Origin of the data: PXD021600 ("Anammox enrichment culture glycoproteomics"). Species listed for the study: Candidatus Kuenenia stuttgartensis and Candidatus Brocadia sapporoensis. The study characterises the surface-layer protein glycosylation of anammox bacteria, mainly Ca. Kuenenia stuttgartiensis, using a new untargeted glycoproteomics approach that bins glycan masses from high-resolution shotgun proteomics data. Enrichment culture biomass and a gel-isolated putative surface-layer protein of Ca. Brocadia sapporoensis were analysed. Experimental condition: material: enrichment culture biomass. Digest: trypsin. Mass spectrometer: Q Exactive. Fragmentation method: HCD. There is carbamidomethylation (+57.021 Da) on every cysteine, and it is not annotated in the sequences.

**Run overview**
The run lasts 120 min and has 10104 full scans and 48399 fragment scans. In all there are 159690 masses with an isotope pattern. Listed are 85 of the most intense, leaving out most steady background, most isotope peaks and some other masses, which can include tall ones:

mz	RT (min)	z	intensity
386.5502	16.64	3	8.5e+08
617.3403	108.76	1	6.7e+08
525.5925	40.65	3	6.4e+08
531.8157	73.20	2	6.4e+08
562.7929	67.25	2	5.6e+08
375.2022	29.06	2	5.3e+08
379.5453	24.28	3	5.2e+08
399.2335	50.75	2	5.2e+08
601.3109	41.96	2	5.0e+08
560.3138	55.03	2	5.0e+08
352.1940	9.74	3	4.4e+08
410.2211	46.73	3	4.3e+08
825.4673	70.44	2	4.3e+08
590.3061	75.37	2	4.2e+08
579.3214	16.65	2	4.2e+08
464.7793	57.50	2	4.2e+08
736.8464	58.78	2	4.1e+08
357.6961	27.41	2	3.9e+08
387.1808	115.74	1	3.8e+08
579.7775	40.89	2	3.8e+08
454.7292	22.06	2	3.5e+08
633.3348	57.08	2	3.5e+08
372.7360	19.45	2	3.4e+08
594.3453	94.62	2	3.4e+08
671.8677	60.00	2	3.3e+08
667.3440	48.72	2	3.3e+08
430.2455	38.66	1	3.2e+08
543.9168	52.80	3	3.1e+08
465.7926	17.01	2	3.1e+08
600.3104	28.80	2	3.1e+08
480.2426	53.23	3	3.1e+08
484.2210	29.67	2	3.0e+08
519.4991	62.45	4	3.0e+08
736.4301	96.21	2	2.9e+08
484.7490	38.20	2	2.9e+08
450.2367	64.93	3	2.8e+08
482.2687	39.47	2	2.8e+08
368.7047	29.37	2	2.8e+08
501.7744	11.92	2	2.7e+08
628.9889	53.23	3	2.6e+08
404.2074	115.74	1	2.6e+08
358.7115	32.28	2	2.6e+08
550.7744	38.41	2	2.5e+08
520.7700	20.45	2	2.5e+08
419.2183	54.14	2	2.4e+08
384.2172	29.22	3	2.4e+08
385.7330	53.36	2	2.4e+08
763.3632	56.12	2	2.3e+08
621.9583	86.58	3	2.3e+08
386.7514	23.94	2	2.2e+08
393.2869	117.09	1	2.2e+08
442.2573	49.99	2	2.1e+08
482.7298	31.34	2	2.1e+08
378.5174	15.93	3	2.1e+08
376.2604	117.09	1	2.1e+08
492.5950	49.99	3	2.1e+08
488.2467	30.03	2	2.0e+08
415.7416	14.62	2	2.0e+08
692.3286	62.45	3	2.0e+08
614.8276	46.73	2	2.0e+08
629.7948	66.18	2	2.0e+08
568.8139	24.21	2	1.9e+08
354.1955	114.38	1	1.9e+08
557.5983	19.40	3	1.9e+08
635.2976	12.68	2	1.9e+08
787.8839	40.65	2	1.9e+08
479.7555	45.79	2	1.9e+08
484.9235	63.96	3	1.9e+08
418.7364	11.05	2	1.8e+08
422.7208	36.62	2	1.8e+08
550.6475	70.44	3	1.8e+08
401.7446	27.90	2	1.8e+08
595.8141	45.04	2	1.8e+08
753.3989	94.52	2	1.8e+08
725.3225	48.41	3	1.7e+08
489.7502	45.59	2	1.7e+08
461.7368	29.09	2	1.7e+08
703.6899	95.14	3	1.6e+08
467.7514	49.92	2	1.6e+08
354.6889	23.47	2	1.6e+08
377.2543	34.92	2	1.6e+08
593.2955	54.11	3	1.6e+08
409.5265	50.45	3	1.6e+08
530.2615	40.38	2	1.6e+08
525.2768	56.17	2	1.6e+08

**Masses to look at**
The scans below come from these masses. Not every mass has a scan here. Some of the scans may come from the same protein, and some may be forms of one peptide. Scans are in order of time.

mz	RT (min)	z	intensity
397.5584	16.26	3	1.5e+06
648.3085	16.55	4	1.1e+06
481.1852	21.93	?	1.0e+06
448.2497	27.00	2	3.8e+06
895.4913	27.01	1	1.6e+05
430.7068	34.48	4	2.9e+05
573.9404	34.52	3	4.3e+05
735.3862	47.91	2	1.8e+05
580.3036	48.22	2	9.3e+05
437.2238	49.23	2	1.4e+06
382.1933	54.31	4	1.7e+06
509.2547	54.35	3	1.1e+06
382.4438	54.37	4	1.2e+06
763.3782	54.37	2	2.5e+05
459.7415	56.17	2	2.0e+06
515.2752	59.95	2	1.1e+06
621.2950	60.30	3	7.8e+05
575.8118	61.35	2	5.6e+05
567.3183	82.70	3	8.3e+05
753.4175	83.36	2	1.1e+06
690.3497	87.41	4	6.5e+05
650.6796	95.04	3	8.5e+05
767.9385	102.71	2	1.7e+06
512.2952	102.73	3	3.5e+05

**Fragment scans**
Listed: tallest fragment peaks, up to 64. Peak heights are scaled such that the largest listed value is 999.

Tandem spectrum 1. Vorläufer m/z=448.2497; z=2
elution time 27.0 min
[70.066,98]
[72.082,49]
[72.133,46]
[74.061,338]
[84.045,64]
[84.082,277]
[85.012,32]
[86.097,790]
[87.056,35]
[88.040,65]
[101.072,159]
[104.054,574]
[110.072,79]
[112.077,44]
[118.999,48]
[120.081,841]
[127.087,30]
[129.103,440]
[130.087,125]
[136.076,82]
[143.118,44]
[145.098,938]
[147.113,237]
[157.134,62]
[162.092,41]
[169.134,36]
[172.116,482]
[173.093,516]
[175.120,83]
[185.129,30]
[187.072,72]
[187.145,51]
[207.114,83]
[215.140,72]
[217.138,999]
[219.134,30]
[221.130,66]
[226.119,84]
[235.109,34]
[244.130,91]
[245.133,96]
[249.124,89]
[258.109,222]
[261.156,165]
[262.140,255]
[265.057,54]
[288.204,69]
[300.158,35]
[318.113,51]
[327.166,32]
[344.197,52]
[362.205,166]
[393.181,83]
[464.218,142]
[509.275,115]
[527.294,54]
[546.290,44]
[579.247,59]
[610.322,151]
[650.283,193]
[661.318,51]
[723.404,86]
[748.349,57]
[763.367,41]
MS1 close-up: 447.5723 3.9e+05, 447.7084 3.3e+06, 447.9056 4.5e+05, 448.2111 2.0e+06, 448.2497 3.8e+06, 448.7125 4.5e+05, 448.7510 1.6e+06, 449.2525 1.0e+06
Potential peptides:
- TALTFTNK: 0.99
Fragment matches:
147.11	y1 +K
261.16	y2 +N
362.21	y3 +T
509.28	y4 +F
610.32	y5 +T
723.40	y6 +L
173.09	b2 +TA
129.10	y1-H2O
130.09	y1-NH3
244.13	y2-NH3
344.20	y3-H2O
74.06	a1
145.10	a2
157.13	int. AL-CO
185.13	int. AL
187.15	int. LT-CO
215.14	int. LT
221.13	int. TF-CO
249.12	int. TF
84.08	immonium K-NH3
86.10	immonium L/I
87.06	immonium N
120.08	immonium F
Likely co-fragmented peptide: MIADAMDK (2+, m/z 447.71): b2 245.13, y2 262.14, y3 393.18, y4 464.22, y5 579.25, y6 650.28, y7 763.37

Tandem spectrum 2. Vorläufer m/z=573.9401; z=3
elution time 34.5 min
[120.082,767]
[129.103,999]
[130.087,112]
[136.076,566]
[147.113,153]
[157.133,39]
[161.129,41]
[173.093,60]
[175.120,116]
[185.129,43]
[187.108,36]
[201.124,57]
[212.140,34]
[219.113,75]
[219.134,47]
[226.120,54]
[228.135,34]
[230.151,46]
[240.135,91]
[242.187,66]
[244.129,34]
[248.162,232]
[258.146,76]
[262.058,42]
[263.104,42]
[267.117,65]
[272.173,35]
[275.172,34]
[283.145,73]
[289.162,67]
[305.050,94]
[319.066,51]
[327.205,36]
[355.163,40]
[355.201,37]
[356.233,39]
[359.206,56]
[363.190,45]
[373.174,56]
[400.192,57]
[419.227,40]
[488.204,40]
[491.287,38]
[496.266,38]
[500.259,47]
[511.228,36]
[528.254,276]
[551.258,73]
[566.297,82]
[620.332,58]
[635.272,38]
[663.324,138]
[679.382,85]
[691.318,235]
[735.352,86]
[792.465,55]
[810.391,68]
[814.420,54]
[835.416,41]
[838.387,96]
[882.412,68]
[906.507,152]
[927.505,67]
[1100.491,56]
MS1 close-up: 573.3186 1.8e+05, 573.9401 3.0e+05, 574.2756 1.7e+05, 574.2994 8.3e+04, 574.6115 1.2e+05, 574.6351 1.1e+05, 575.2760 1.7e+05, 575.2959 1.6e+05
Potential peptides:
- NREQYFFDEKDTK: 0.99
Fragment matches:
147.11	y1 +K
248.16	y2 +T
363.19	y3 +D
491.29	y4 +K
620.33	y5 +E
735.35	y6 +D
882.41	y7 +F
400.19	b3 +NRE
528.25	b4 +Q
691.32	b5 +Y
838.39	b6 +F
1100.49	b8 +FD
129.10	y1-H2O
130.09	y1-NH3
230.15	y2-H2O
173.09	y3-H2O++
511.23	b4-NH3
500.26	a4
663.32	a5
810.39	a6
240.14	int. EK-H2O
244.13	int. KD
258.15	int. EK
263.10	int. FD
355.16	int. DEK-H2O
373.17	int. DEK
488.20	int. DEKD
120.08	immonium F
136.08	immonium Y
Likely co-fragmented peptide: LKNIIFNGTK (2+, m/z 574.35): b2 242.19, b3 356.23, y4 419.23, y5 566.30, y6 679.38, y7 792.47, y8 906.51

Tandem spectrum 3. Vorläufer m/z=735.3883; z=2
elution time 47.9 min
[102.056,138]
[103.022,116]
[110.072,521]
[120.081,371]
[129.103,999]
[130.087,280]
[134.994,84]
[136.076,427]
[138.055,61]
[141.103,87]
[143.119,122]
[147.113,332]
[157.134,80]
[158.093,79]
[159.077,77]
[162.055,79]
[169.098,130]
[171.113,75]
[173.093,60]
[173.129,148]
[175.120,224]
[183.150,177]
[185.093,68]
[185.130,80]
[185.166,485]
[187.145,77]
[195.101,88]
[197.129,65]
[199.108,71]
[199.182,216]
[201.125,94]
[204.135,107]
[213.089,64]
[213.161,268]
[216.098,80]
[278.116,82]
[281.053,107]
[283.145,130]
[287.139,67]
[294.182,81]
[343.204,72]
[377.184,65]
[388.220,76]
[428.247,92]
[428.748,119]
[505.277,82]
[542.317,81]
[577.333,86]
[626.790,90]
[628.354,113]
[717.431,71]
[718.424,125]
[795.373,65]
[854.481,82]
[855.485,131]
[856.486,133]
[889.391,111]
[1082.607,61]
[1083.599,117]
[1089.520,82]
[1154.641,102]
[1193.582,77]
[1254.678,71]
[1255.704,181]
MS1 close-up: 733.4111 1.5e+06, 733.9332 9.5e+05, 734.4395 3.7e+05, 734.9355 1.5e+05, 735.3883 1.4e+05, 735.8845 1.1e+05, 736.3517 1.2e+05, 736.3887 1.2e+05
Potential peptides:
- GIPITVHCSPGGFK: 0.99
Fragment matches:
147.11	y1 +K
294.18	y2 +F
505.28	y5 +PGG
1089.52	y10
171.11	b2 +GI
718.42	b7
129.10	y1-H2O
130.09	y1-NH3
143.12	a2
110.07	immonium H
120.08	immonium F

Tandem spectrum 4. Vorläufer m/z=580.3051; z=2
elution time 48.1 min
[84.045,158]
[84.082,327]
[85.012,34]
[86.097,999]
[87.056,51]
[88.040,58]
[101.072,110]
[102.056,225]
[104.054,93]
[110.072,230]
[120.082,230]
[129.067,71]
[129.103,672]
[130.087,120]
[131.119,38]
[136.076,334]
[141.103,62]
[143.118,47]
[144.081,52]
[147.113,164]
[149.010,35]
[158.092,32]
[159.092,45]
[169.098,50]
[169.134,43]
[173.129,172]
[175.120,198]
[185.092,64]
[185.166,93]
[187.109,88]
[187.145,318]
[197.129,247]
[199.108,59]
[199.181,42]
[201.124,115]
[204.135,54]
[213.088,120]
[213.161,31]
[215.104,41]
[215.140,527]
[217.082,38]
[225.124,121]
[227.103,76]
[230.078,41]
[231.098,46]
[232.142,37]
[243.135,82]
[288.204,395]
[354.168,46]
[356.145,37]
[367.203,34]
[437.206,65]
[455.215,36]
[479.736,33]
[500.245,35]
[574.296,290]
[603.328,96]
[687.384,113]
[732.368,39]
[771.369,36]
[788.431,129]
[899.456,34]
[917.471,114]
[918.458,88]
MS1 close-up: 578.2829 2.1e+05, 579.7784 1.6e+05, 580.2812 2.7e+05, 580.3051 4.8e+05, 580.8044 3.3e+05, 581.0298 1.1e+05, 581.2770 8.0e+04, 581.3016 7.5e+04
Potential peptides:
- EIETLGNDLR: 0.99
Fragment matches:
175.12	y1 +R
288.20	y2 +L
574.30	y5 +GND
687.38	y6 +L
788.43	y7 +T
917.47	y8 +E
243.14	b2 +EI
158.09	y1-NH3
500.25	y4-NH3
899.46	y8-H2O
225.12	b2-H2O
354.17	b3-H2O
455.22	b4-H2O
102.06	a1
215.14	a2
84.05	immonium E-H2O
86.10	immonium L/I
87.06	immonium N
88.04	immonium D

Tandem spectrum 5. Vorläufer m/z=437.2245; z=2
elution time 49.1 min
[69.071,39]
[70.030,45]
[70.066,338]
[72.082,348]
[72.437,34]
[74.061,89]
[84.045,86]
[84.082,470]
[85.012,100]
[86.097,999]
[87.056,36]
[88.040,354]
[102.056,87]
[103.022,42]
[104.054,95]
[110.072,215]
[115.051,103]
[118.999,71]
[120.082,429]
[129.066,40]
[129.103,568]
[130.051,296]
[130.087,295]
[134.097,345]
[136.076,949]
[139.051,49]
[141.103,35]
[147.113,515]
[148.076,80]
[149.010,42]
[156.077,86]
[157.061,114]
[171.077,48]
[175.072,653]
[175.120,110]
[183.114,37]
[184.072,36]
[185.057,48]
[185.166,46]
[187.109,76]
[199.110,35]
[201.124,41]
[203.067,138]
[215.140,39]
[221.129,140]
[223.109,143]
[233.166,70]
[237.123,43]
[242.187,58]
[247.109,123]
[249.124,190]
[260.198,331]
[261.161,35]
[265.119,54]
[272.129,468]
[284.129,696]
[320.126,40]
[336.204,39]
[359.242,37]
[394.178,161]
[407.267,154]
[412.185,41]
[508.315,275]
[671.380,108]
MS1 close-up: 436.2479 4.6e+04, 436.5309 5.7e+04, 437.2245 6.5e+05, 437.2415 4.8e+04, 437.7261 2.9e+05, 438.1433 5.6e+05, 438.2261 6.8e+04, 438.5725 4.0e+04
Potential peptides:
- DSYTFLK: 0.99
Fragment matches:
147.11	y1 +K
260.20	y2 +L
407.27	y3 +F
508.32	y4 +T
671.38	y5 +Y
203.07	b2 +DS
129.10	y1-H2O
130.09	y1-NH3
242.19	y2-H2O
185.06	b2-H2O
88.04	a1
175.07	a2
221.13	int. TF-CO
233.17	int. FL-CO
237.12	int. YT-CO
247.11	int. YT-H2O
249.12	int. TF
261.16	int. FL
265.12	int. YT
394.18	int. YTF-H2O
412.19	int. YTF
74.06	immonium T
84.08	immonium K-NH3
86.10	immonium L/I
120.08	immonium F
136.08	immonium Y

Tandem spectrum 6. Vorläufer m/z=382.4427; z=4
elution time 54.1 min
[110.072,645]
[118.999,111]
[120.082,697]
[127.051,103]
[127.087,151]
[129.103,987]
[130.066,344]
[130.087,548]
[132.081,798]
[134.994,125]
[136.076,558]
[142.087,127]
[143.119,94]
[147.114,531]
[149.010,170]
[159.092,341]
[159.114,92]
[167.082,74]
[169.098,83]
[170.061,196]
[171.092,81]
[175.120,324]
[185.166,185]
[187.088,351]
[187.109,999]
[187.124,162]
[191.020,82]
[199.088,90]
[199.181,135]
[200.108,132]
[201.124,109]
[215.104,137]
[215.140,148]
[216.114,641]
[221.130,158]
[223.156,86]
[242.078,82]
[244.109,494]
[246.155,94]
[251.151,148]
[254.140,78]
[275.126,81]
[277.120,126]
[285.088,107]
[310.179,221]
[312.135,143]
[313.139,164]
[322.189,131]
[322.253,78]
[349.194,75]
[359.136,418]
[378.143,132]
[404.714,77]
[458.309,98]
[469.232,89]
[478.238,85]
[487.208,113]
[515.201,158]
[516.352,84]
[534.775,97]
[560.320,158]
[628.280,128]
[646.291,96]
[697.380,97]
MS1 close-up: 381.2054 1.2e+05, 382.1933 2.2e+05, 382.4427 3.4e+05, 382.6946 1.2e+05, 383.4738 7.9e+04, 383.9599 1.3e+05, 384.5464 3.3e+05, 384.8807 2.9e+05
Potential peptides:
- GWDVIEEHHLYK picked at isotope +1: 0.99
Fragment matches:
147.11	y1 +K
310.18	y2 +Y
560.32	y4 +HL
697.38	y5 +H
349.19	y5++
478.24	y7++ +EE
534.78	y8++ +I
244.11	b2 +GW
359.14	b3 +D
129.10	y1-H2O
130.09	y1-NH3
404.71	y6-H2O++
469.23	y7-H2O++
216.11	a2
110.07	immonium H
136.08	immonium Y
159.09	immonium W

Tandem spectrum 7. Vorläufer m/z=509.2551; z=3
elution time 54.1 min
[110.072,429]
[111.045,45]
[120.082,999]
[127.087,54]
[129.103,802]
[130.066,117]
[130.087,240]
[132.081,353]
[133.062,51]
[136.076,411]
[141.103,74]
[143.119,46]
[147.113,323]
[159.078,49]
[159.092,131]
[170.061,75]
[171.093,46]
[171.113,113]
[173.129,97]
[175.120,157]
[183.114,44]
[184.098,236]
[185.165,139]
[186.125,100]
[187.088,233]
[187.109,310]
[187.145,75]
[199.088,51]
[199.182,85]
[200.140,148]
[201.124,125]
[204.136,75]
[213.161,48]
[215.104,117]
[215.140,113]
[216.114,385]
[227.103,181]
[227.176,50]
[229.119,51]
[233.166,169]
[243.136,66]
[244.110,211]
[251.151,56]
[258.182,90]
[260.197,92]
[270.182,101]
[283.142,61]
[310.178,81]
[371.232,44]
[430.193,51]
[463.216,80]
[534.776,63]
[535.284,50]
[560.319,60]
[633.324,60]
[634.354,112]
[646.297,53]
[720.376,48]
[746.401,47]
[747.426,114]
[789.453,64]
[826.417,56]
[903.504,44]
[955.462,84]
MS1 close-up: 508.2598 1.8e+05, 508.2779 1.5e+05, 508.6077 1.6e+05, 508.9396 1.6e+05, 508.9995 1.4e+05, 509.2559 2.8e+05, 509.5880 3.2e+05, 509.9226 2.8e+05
Potential peptides:
- GWDVIEEHHLYK: 0.99
Fragment matches:
147.11	y1 +K
310.18	y2 +Y
560.32	y4 +HL
826.42	y6 +EH
955.46	y7 +E
534.78	y8++ +I
244.11	b2 +GW
129.10	y1-H2O
130.09	y1-NH3
633.32	y10-NH3++
216.11	a2
110.07	immonium H
136.08	immonium Y
159.09	immonium W

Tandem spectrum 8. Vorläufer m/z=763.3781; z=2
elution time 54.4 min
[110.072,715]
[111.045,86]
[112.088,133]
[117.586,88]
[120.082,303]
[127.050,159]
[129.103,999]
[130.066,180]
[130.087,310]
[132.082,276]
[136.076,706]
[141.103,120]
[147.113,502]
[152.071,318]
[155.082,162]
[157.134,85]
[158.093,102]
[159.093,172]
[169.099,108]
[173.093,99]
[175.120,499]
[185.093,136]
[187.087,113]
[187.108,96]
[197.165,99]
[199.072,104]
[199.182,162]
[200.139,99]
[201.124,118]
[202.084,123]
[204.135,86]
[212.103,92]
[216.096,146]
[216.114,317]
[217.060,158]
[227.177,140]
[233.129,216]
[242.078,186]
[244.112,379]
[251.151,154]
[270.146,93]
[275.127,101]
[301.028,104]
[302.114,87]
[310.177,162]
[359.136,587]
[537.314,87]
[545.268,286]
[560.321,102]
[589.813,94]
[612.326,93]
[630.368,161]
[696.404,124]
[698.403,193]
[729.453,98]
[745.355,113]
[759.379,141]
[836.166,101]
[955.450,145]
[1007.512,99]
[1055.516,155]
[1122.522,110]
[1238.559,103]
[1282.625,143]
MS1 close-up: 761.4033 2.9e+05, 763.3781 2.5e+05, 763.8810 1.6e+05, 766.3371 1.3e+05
The same neutral mass as scan 7, in a different charge state and at about the same time. Shared peaks include that scan's b2, y1, y2 and y4.
Potential peptides:
- GWDVIEEHHLYK: 0.99
Fragment matches:
147.11	y1 +K
310.18	y2 +Y
560.32	y4 +HL
244.11	b2 +GW
359.14	b3 +D
129.10	y1-H2O
130.09	y1-NH3
216.11	a2
110.07	immonium H
136.08	immonium Y
159.09	immonium W

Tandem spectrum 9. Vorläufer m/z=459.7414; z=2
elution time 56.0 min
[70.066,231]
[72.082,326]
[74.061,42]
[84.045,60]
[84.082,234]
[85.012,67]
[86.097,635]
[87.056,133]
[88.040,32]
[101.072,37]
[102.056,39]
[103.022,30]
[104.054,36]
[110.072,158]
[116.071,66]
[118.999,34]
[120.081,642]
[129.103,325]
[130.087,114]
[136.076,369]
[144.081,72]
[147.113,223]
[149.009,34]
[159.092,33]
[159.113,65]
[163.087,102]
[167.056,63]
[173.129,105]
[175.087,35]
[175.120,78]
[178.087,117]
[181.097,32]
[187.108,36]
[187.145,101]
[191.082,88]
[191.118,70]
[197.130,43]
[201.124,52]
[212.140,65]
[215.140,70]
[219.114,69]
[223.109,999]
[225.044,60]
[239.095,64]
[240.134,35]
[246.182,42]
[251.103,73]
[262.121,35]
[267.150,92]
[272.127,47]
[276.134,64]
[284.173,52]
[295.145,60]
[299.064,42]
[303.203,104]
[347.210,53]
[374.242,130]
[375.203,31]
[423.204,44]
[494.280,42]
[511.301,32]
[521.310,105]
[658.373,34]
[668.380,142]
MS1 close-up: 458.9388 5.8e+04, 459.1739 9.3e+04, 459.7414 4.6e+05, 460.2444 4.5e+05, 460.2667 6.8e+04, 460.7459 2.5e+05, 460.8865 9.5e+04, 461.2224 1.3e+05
Potential peptides:
- SYFFAGVK: 0.99
Fragment matches:
147.11	y1 +K
246.18	y2 +V
303.20	y3 +G
374.24	y4 +A
521.31	y5 +F
668.38	y6 +F
251.10	b2 +SY
129.10	y1-H2O
130.09	y1-NH3
223.11	a2
191.12	int. FA-CO
219.11	int. FA
267.15	int. FF-CO
276.13	int. FAG
295.15	int. FF
375.20	int. FAGV
423.20	int. FFAG
72.08	immonium V
84.08	immonium K-NH3
120.08	immonium F
136.08	immonium Y

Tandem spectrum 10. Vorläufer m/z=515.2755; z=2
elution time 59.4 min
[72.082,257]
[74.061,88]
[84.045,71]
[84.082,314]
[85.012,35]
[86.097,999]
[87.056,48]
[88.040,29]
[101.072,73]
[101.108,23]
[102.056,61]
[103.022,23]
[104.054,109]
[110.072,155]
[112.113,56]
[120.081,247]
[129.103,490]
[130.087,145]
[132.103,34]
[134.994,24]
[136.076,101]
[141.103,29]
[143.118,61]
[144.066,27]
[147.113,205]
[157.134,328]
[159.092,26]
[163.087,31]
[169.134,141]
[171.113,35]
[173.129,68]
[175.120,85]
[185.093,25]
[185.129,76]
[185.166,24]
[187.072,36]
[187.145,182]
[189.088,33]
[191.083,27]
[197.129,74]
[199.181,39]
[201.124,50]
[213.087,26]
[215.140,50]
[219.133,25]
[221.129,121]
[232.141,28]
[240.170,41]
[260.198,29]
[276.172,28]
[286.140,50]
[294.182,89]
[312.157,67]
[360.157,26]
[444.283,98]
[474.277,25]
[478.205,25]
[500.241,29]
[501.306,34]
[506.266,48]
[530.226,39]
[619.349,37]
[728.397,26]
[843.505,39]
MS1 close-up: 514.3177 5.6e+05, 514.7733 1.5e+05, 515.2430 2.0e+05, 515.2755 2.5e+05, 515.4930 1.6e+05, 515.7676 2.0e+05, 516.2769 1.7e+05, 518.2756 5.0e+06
Potential peptides:
- TFKFPDFK: 0.90
Fragment matches:
147.11	y1 +K
294.18	y2 +F
506.27	y4 +PD
129.10	y1-H2O
130.09	y1-NH3
276.17	y2-H2O
74.06	a1
221.13	a2
84.08	immonium K-NH3
88.04	immonium D
101.11	immonium K
120.08	immonium F

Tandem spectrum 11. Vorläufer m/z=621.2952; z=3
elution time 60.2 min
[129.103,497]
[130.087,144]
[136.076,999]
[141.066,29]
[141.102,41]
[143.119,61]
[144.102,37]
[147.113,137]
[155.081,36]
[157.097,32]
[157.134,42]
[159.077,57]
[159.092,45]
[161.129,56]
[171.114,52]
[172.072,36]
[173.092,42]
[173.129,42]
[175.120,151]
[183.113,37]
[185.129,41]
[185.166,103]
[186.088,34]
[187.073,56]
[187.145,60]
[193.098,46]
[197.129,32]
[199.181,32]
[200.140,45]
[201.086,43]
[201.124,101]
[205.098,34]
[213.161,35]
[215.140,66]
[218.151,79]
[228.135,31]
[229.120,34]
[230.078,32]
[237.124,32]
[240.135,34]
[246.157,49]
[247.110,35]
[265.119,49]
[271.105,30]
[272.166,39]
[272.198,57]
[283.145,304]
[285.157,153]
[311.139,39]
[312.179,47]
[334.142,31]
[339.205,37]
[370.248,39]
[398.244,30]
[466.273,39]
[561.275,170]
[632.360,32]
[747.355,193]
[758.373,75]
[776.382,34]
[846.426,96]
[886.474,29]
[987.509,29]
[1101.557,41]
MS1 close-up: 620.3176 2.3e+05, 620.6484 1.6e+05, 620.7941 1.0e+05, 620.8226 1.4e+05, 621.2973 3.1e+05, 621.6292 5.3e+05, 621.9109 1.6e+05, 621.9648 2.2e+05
Potential peptides:
- YFGEYTNTKYETFAK: 0.99
Fragment matches:
147.11	y1 +K
218.15	y2 +A
183.11	y3++ +F
466.27	y4 +T
758.37	y6 +YE
886.47	y7 +K
987.51	y8 +T
1101.56	y9 +N
776.38	y13++
311.14	b2 +YF
129.10	y1-H2O
130.09	y1-NH3
200.14	y2-H2O
201.12	y2-NH3
283.15	a2
334.14	int. FGE
136.08	immonium Y

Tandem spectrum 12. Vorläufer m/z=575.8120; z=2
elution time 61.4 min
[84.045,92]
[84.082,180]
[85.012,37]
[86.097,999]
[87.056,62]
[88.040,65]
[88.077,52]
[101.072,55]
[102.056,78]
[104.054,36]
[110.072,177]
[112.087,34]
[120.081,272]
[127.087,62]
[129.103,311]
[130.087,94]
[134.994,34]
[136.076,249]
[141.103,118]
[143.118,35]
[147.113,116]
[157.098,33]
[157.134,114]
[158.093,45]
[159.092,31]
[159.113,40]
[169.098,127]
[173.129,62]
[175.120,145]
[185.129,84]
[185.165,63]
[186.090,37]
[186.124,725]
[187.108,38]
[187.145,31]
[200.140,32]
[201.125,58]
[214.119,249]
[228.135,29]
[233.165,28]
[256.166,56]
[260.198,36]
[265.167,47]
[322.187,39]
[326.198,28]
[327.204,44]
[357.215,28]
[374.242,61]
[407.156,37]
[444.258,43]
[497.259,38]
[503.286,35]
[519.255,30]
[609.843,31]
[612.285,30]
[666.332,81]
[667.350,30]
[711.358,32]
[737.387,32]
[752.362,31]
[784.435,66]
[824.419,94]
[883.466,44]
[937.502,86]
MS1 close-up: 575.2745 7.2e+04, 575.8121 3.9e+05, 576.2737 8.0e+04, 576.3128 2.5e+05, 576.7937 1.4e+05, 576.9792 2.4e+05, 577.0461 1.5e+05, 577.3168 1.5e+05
Potential peptides:
- NVLSAYENLK: 0.99
Fragment matches:
147.11	y1 +K
260.20	y2 +L
374.24	y3 +N
503.29	y4 +E
737.39	y6 +AY
824.42	y7 +S
937.50	y8 +L
214.12	b2 +NV
327.20	b3 +L
129.10	y1-H2O
130.09	y1-NH3
357.22	y3-NH3
87.06	a1
186.12	a2
173.13	int. LS-CO
200.14	int. NL-CO
201.13	int. LS
228.14	int. NL
407.16	int. YEN
84.05	immonium E-H2O
84.08	immonium K-NH3
86.10	immonium L/I
102.06	immonium E
136.08	immonium Y

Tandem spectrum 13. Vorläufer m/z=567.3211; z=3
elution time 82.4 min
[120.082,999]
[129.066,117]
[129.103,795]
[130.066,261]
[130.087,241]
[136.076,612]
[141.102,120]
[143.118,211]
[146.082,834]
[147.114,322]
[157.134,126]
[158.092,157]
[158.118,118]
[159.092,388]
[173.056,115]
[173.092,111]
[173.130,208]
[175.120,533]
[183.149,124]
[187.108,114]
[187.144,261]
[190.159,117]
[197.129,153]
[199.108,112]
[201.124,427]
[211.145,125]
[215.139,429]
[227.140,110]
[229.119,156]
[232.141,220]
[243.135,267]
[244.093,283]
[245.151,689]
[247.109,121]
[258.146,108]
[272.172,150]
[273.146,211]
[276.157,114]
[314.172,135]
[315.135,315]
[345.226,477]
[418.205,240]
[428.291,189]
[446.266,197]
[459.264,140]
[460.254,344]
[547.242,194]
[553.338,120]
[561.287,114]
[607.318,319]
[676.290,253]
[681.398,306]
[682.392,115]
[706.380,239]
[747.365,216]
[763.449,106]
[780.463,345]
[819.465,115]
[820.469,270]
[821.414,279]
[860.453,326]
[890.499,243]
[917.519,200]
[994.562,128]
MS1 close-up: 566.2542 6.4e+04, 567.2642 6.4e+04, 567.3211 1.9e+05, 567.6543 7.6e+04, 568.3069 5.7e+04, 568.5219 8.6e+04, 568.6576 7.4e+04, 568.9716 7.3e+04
Potential peptides:
- KPVVEQVVDVFN[Deamidated]GIR: 0.99
Fragment matches:
175.12	y1 +R
345.23	y3 +GI
460.25	y4 +N[Deamidated]
607.32	y5 +F
821.41	y7 +DV
553.34	b5
681.40	b6 +Q
780.46	b7 +V
994.56	b9 +VD
158.09	y1-NH3
314.17	int. VVD
120.08	immonium F

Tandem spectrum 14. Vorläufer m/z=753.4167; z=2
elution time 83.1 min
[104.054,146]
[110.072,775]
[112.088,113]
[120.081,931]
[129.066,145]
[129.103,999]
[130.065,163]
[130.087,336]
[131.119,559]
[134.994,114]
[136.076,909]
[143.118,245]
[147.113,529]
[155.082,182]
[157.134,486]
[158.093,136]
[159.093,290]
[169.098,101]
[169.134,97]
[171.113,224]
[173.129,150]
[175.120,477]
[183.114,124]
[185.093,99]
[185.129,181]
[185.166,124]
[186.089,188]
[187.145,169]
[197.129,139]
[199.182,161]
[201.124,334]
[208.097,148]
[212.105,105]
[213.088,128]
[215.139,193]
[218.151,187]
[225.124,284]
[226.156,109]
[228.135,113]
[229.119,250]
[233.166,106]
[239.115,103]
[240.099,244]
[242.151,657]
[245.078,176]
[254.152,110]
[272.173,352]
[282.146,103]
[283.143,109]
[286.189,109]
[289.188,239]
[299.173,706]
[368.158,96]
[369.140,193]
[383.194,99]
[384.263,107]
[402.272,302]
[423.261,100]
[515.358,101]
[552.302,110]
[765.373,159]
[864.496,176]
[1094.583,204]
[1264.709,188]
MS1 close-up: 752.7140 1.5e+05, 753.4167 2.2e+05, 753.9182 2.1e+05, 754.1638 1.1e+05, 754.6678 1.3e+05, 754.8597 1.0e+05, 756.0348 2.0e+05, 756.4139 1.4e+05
Potential peptides:
- IQGLTESDFILAAK: 0.99
Fragment matches:
147.11	y1 +K
218.15	y2 +A
289.19	y3 +A
402.27	y4 +L
515.36	y5 +I
1094.58	y10
242.15	b2 +IQ
299.17	b3 +G
129.10	y1-H2O
130.09	y1-NH3
201.12	y2-NH3
384.26	y4-H2O
225.12	b2-NH3
282.15	b3-NH3
120.08	immonium F

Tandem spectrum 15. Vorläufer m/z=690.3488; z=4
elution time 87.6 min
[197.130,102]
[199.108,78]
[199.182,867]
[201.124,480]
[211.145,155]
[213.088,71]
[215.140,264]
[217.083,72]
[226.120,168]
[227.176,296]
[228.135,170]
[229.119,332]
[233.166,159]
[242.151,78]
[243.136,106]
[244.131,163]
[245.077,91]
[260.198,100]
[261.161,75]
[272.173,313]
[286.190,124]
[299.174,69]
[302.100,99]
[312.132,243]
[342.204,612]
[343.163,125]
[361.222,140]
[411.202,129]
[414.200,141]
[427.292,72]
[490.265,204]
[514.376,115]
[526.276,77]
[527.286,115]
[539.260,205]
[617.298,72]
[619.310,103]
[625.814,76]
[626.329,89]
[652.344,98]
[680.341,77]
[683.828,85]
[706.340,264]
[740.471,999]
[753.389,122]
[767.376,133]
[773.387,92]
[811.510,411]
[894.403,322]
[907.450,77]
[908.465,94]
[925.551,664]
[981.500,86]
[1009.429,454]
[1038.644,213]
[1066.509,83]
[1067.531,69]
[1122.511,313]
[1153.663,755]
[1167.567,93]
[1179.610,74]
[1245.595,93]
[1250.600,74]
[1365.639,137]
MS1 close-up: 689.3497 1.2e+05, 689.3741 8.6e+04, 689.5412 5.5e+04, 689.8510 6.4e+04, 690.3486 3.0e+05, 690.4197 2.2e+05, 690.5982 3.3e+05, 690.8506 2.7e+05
Potential peptides:
- TISSHVQIDEGLIDKIDGMSEESVR: 0.99
Fragment matches:
361.22	y3 +SVR
490.27	y4 +E
619.31	y5 +E
706.34	y6 +S
894.40	y8 +GM
1009.43	y9 +D
1122.51	y10 +I
1250.60	y11 +K
625.81	y11++
1365.64	y12 +D
1067.53	y19++
215.14	b2 +TI
753.39	b7
981.50	b9 +ID
1167.57	b11 +EG
617.30	y11-NH3++
197.13	b2-H2O
302.10	int. DEG
312.13	int. SSH
342.20	int. LID
411.20	int. SSHV

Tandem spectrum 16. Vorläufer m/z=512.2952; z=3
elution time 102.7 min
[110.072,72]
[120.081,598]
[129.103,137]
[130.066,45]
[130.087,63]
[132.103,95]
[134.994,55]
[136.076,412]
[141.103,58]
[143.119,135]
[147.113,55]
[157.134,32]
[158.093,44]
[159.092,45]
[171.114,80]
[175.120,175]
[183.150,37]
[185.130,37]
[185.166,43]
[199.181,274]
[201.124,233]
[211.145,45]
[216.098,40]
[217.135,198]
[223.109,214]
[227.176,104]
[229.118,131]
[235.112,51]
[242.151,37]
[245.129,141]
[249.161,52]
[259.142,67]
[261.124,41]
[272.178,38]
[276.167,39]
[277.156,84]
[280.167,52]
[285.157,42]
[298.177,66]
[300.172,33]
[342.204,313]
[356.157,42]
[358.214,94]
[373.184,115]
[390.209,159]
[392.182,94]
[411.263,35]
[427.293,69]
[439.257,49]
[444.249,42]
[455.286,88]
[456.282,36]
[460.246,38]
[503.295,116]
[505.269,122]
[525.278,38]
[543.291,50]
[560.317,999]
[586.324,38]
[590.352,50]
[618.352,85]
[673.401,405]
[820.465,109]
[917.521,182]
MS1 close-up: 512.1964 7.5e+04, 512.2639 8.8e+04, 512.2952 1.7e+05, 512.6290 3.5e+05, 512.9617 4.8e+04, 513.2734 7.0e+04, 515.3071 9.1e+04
Potential peptides:
- LLDIYPFLGINTR: 0.99
Fragment matches:
175.12	y1 +R
276.17	y2 +T
390.21	y3 +N
503.30	y4 +I
560.32	y5 +G
673.40	y6 +L
820.47	y7 +F
917.52	y8 +P
227.18	b2 +LL
342.20	b3 +D
455.29	b4 +I
618.35	b5 +Y
158.09	y1-NH3
259.14	y2-NH3
373.18	y3-NH3
543.29	y5-NH3
199.18	a2
427.29	a4
590.35	a5
143.12	int. LG-CO
171.11	int. LG
201.12	int. LD-CO
216.10	int. NT
217.14	int. PF-CO
229.12	int. LD
245.13	int. PF
249.16	int. IY-CO
261.12	int. YP
277.16	int. IY
285.16	int. GIN
358.21	int. PFL
392.18	int. DIY
505.27	int. LDIY
120.08	immonium F
136.08	immonium Y

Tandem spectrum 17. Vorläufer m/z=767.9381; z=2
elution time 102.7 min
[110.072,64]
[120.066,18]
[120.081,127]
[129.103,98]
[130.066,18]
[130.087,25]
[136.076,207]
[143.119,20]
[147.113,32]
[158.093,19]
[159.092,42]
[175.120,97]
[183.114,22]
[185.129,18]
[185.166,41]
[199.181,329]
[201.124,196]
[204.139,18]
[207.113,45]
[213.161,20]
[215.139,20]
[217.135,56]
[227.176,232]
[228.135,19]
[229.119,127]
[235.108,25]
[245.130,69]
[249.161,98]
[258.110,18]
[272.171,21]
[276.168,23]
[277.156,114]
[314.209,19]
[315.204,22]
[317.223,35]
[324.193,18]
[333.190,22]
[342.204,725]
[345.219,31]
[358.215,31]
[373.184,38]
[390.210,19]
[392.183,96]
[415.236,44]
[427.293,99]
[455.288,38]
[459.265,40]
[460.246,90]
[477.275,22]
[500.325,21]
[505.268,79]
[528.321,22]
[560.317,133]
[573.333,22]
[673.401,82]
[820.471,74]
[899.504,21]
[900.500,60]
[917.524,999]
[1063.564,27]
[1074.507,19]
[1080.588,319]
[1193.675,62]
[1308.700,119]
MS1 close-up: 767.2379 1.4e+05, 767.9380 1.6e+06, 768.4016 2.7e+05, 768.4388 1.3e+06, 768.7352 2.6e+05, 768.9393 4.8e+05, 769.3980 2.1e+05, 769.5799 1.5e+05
The same neutral mass as scan 16, at another charge and at about the same time. The peaks in common include that scan's b4, y1, y2, y3, y5, y6, y7 and y8.
Potential peptides:
- LLDIYPFLGINTR: 0.99
Fragment matches:
175.12	y1 +R
276.17	y2 +T
390.21	y3 +N
560.32	y5 +GI
673.40	y6 +L
820.47	y7 +F
917.52	y8 +P
459.27	y8++
1080.59	y9 +Y
1193.68	y10 +I
1308.70	y11 +D
227.18	b2 +LL
342.20	b3 +D
455.29	b4 +I
158.09	y1-NH3
373.18	y3-NH3
900.50	y8-NH3
1063.56	y9-NH3
324.19	b3-H2O
199.18	a2
314.21	a3
427.29	a4
201.12	int. LD-CO
217.14	int. PF-CO
228.14	int. IN
229.12	int. LD
245.13	int. PF
249.16	int. IY-CO
277.16	int. IY
358.22	int. PFL
392.18	int. DIY
415.24	int. PFLG
505.27	int. LDIY
528.32	int. PFLGI
120.08	immonium F
136.08	immonium Y

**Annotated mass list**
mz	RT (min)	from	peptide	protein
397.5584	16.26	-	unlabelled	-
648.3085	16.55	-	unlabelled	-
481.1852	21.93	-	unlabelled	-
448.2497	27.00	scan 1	TALTFTNK	PhhB
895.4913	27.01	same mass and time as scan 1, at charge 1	TALTFTNK	PhhB
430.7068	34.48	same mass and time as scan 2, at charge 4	NREQYFFDEKDTK	Amidohydrolase (Q1PZA6)
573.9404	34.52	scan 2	NREQYFFDEKDTK	Amidohydrolase (Q1PZA6)
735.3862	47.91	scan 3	GIPITVHCSPGGFK	Amidohydrolase (Q1PZA6)
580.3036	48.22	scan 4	EIETLGNDLR	Amidohydrolase (Q1PZA6)
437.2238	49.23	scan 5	DSYTFLK	Amidohydrolase (Q1PZA6)
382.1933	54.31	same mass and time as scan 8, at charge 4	GWDVIEEHHLYK	PhhB
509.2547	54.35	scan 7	GWDVIEEHHLYK	PhhB
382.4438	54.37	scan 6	GWDVIEEHHLYK picked at isotope +1	PhhB
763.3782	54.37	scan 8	GWDVIEEHHLYK	PhhB
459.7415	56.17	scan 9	SYFFAGVK	Amidohydrolase (Q1PZA6)
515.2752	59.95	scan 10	TFKFPDFK	PhhB
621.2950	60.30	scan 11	YFGEYTNTKYETFAK	Amidohydrolase (Q1PZA6)
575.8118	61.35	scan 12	NVLSAYENLK	Amidohydrolase (Q1PZA6)
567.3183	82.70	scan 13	KPVVEQVVDVFN[Deamidated]GIR	Amidohydrolase (Q1PZA6)
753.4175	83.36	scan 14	IQGLTESDFILAAK	PhhB
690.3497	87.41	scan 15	TISSHVQIDEGLIDKIDGMSEESVR	Amidohydrolase (Q1PZA6)
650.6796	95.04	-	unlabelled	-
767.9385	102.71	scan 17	LLDIYPFLGINTR	Amidohydrolase (Q1PZA6)
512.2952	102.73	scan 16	LLDIYPFLGINTR	Amidohydrolase (Q1PZA6)

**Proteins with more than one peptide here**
- Scans 1, 6, 7, 8, 10 and 14: 4 peptides of Putative pterin-4-alpha-carbinolamine dehydratase (PhhB, Q1PZ43, Kuenenia stuttgartiensis). These scans cover residues 33-60 and 90-103 of its 108 residues.
- Scans 2, 3, 4, 5, 9, 11, 12, 13, 15, 16 and 17: 10 peptides of Amidohydrolase (KsCSTR_08220, Q1PZA6, Kuenenia stuttgartiensis). These scans cover residues 240-254, 264-276, 333-367, 383-397, 399-411, 427-434, 472-485, 501-510 and 553-559 of its 618 residues.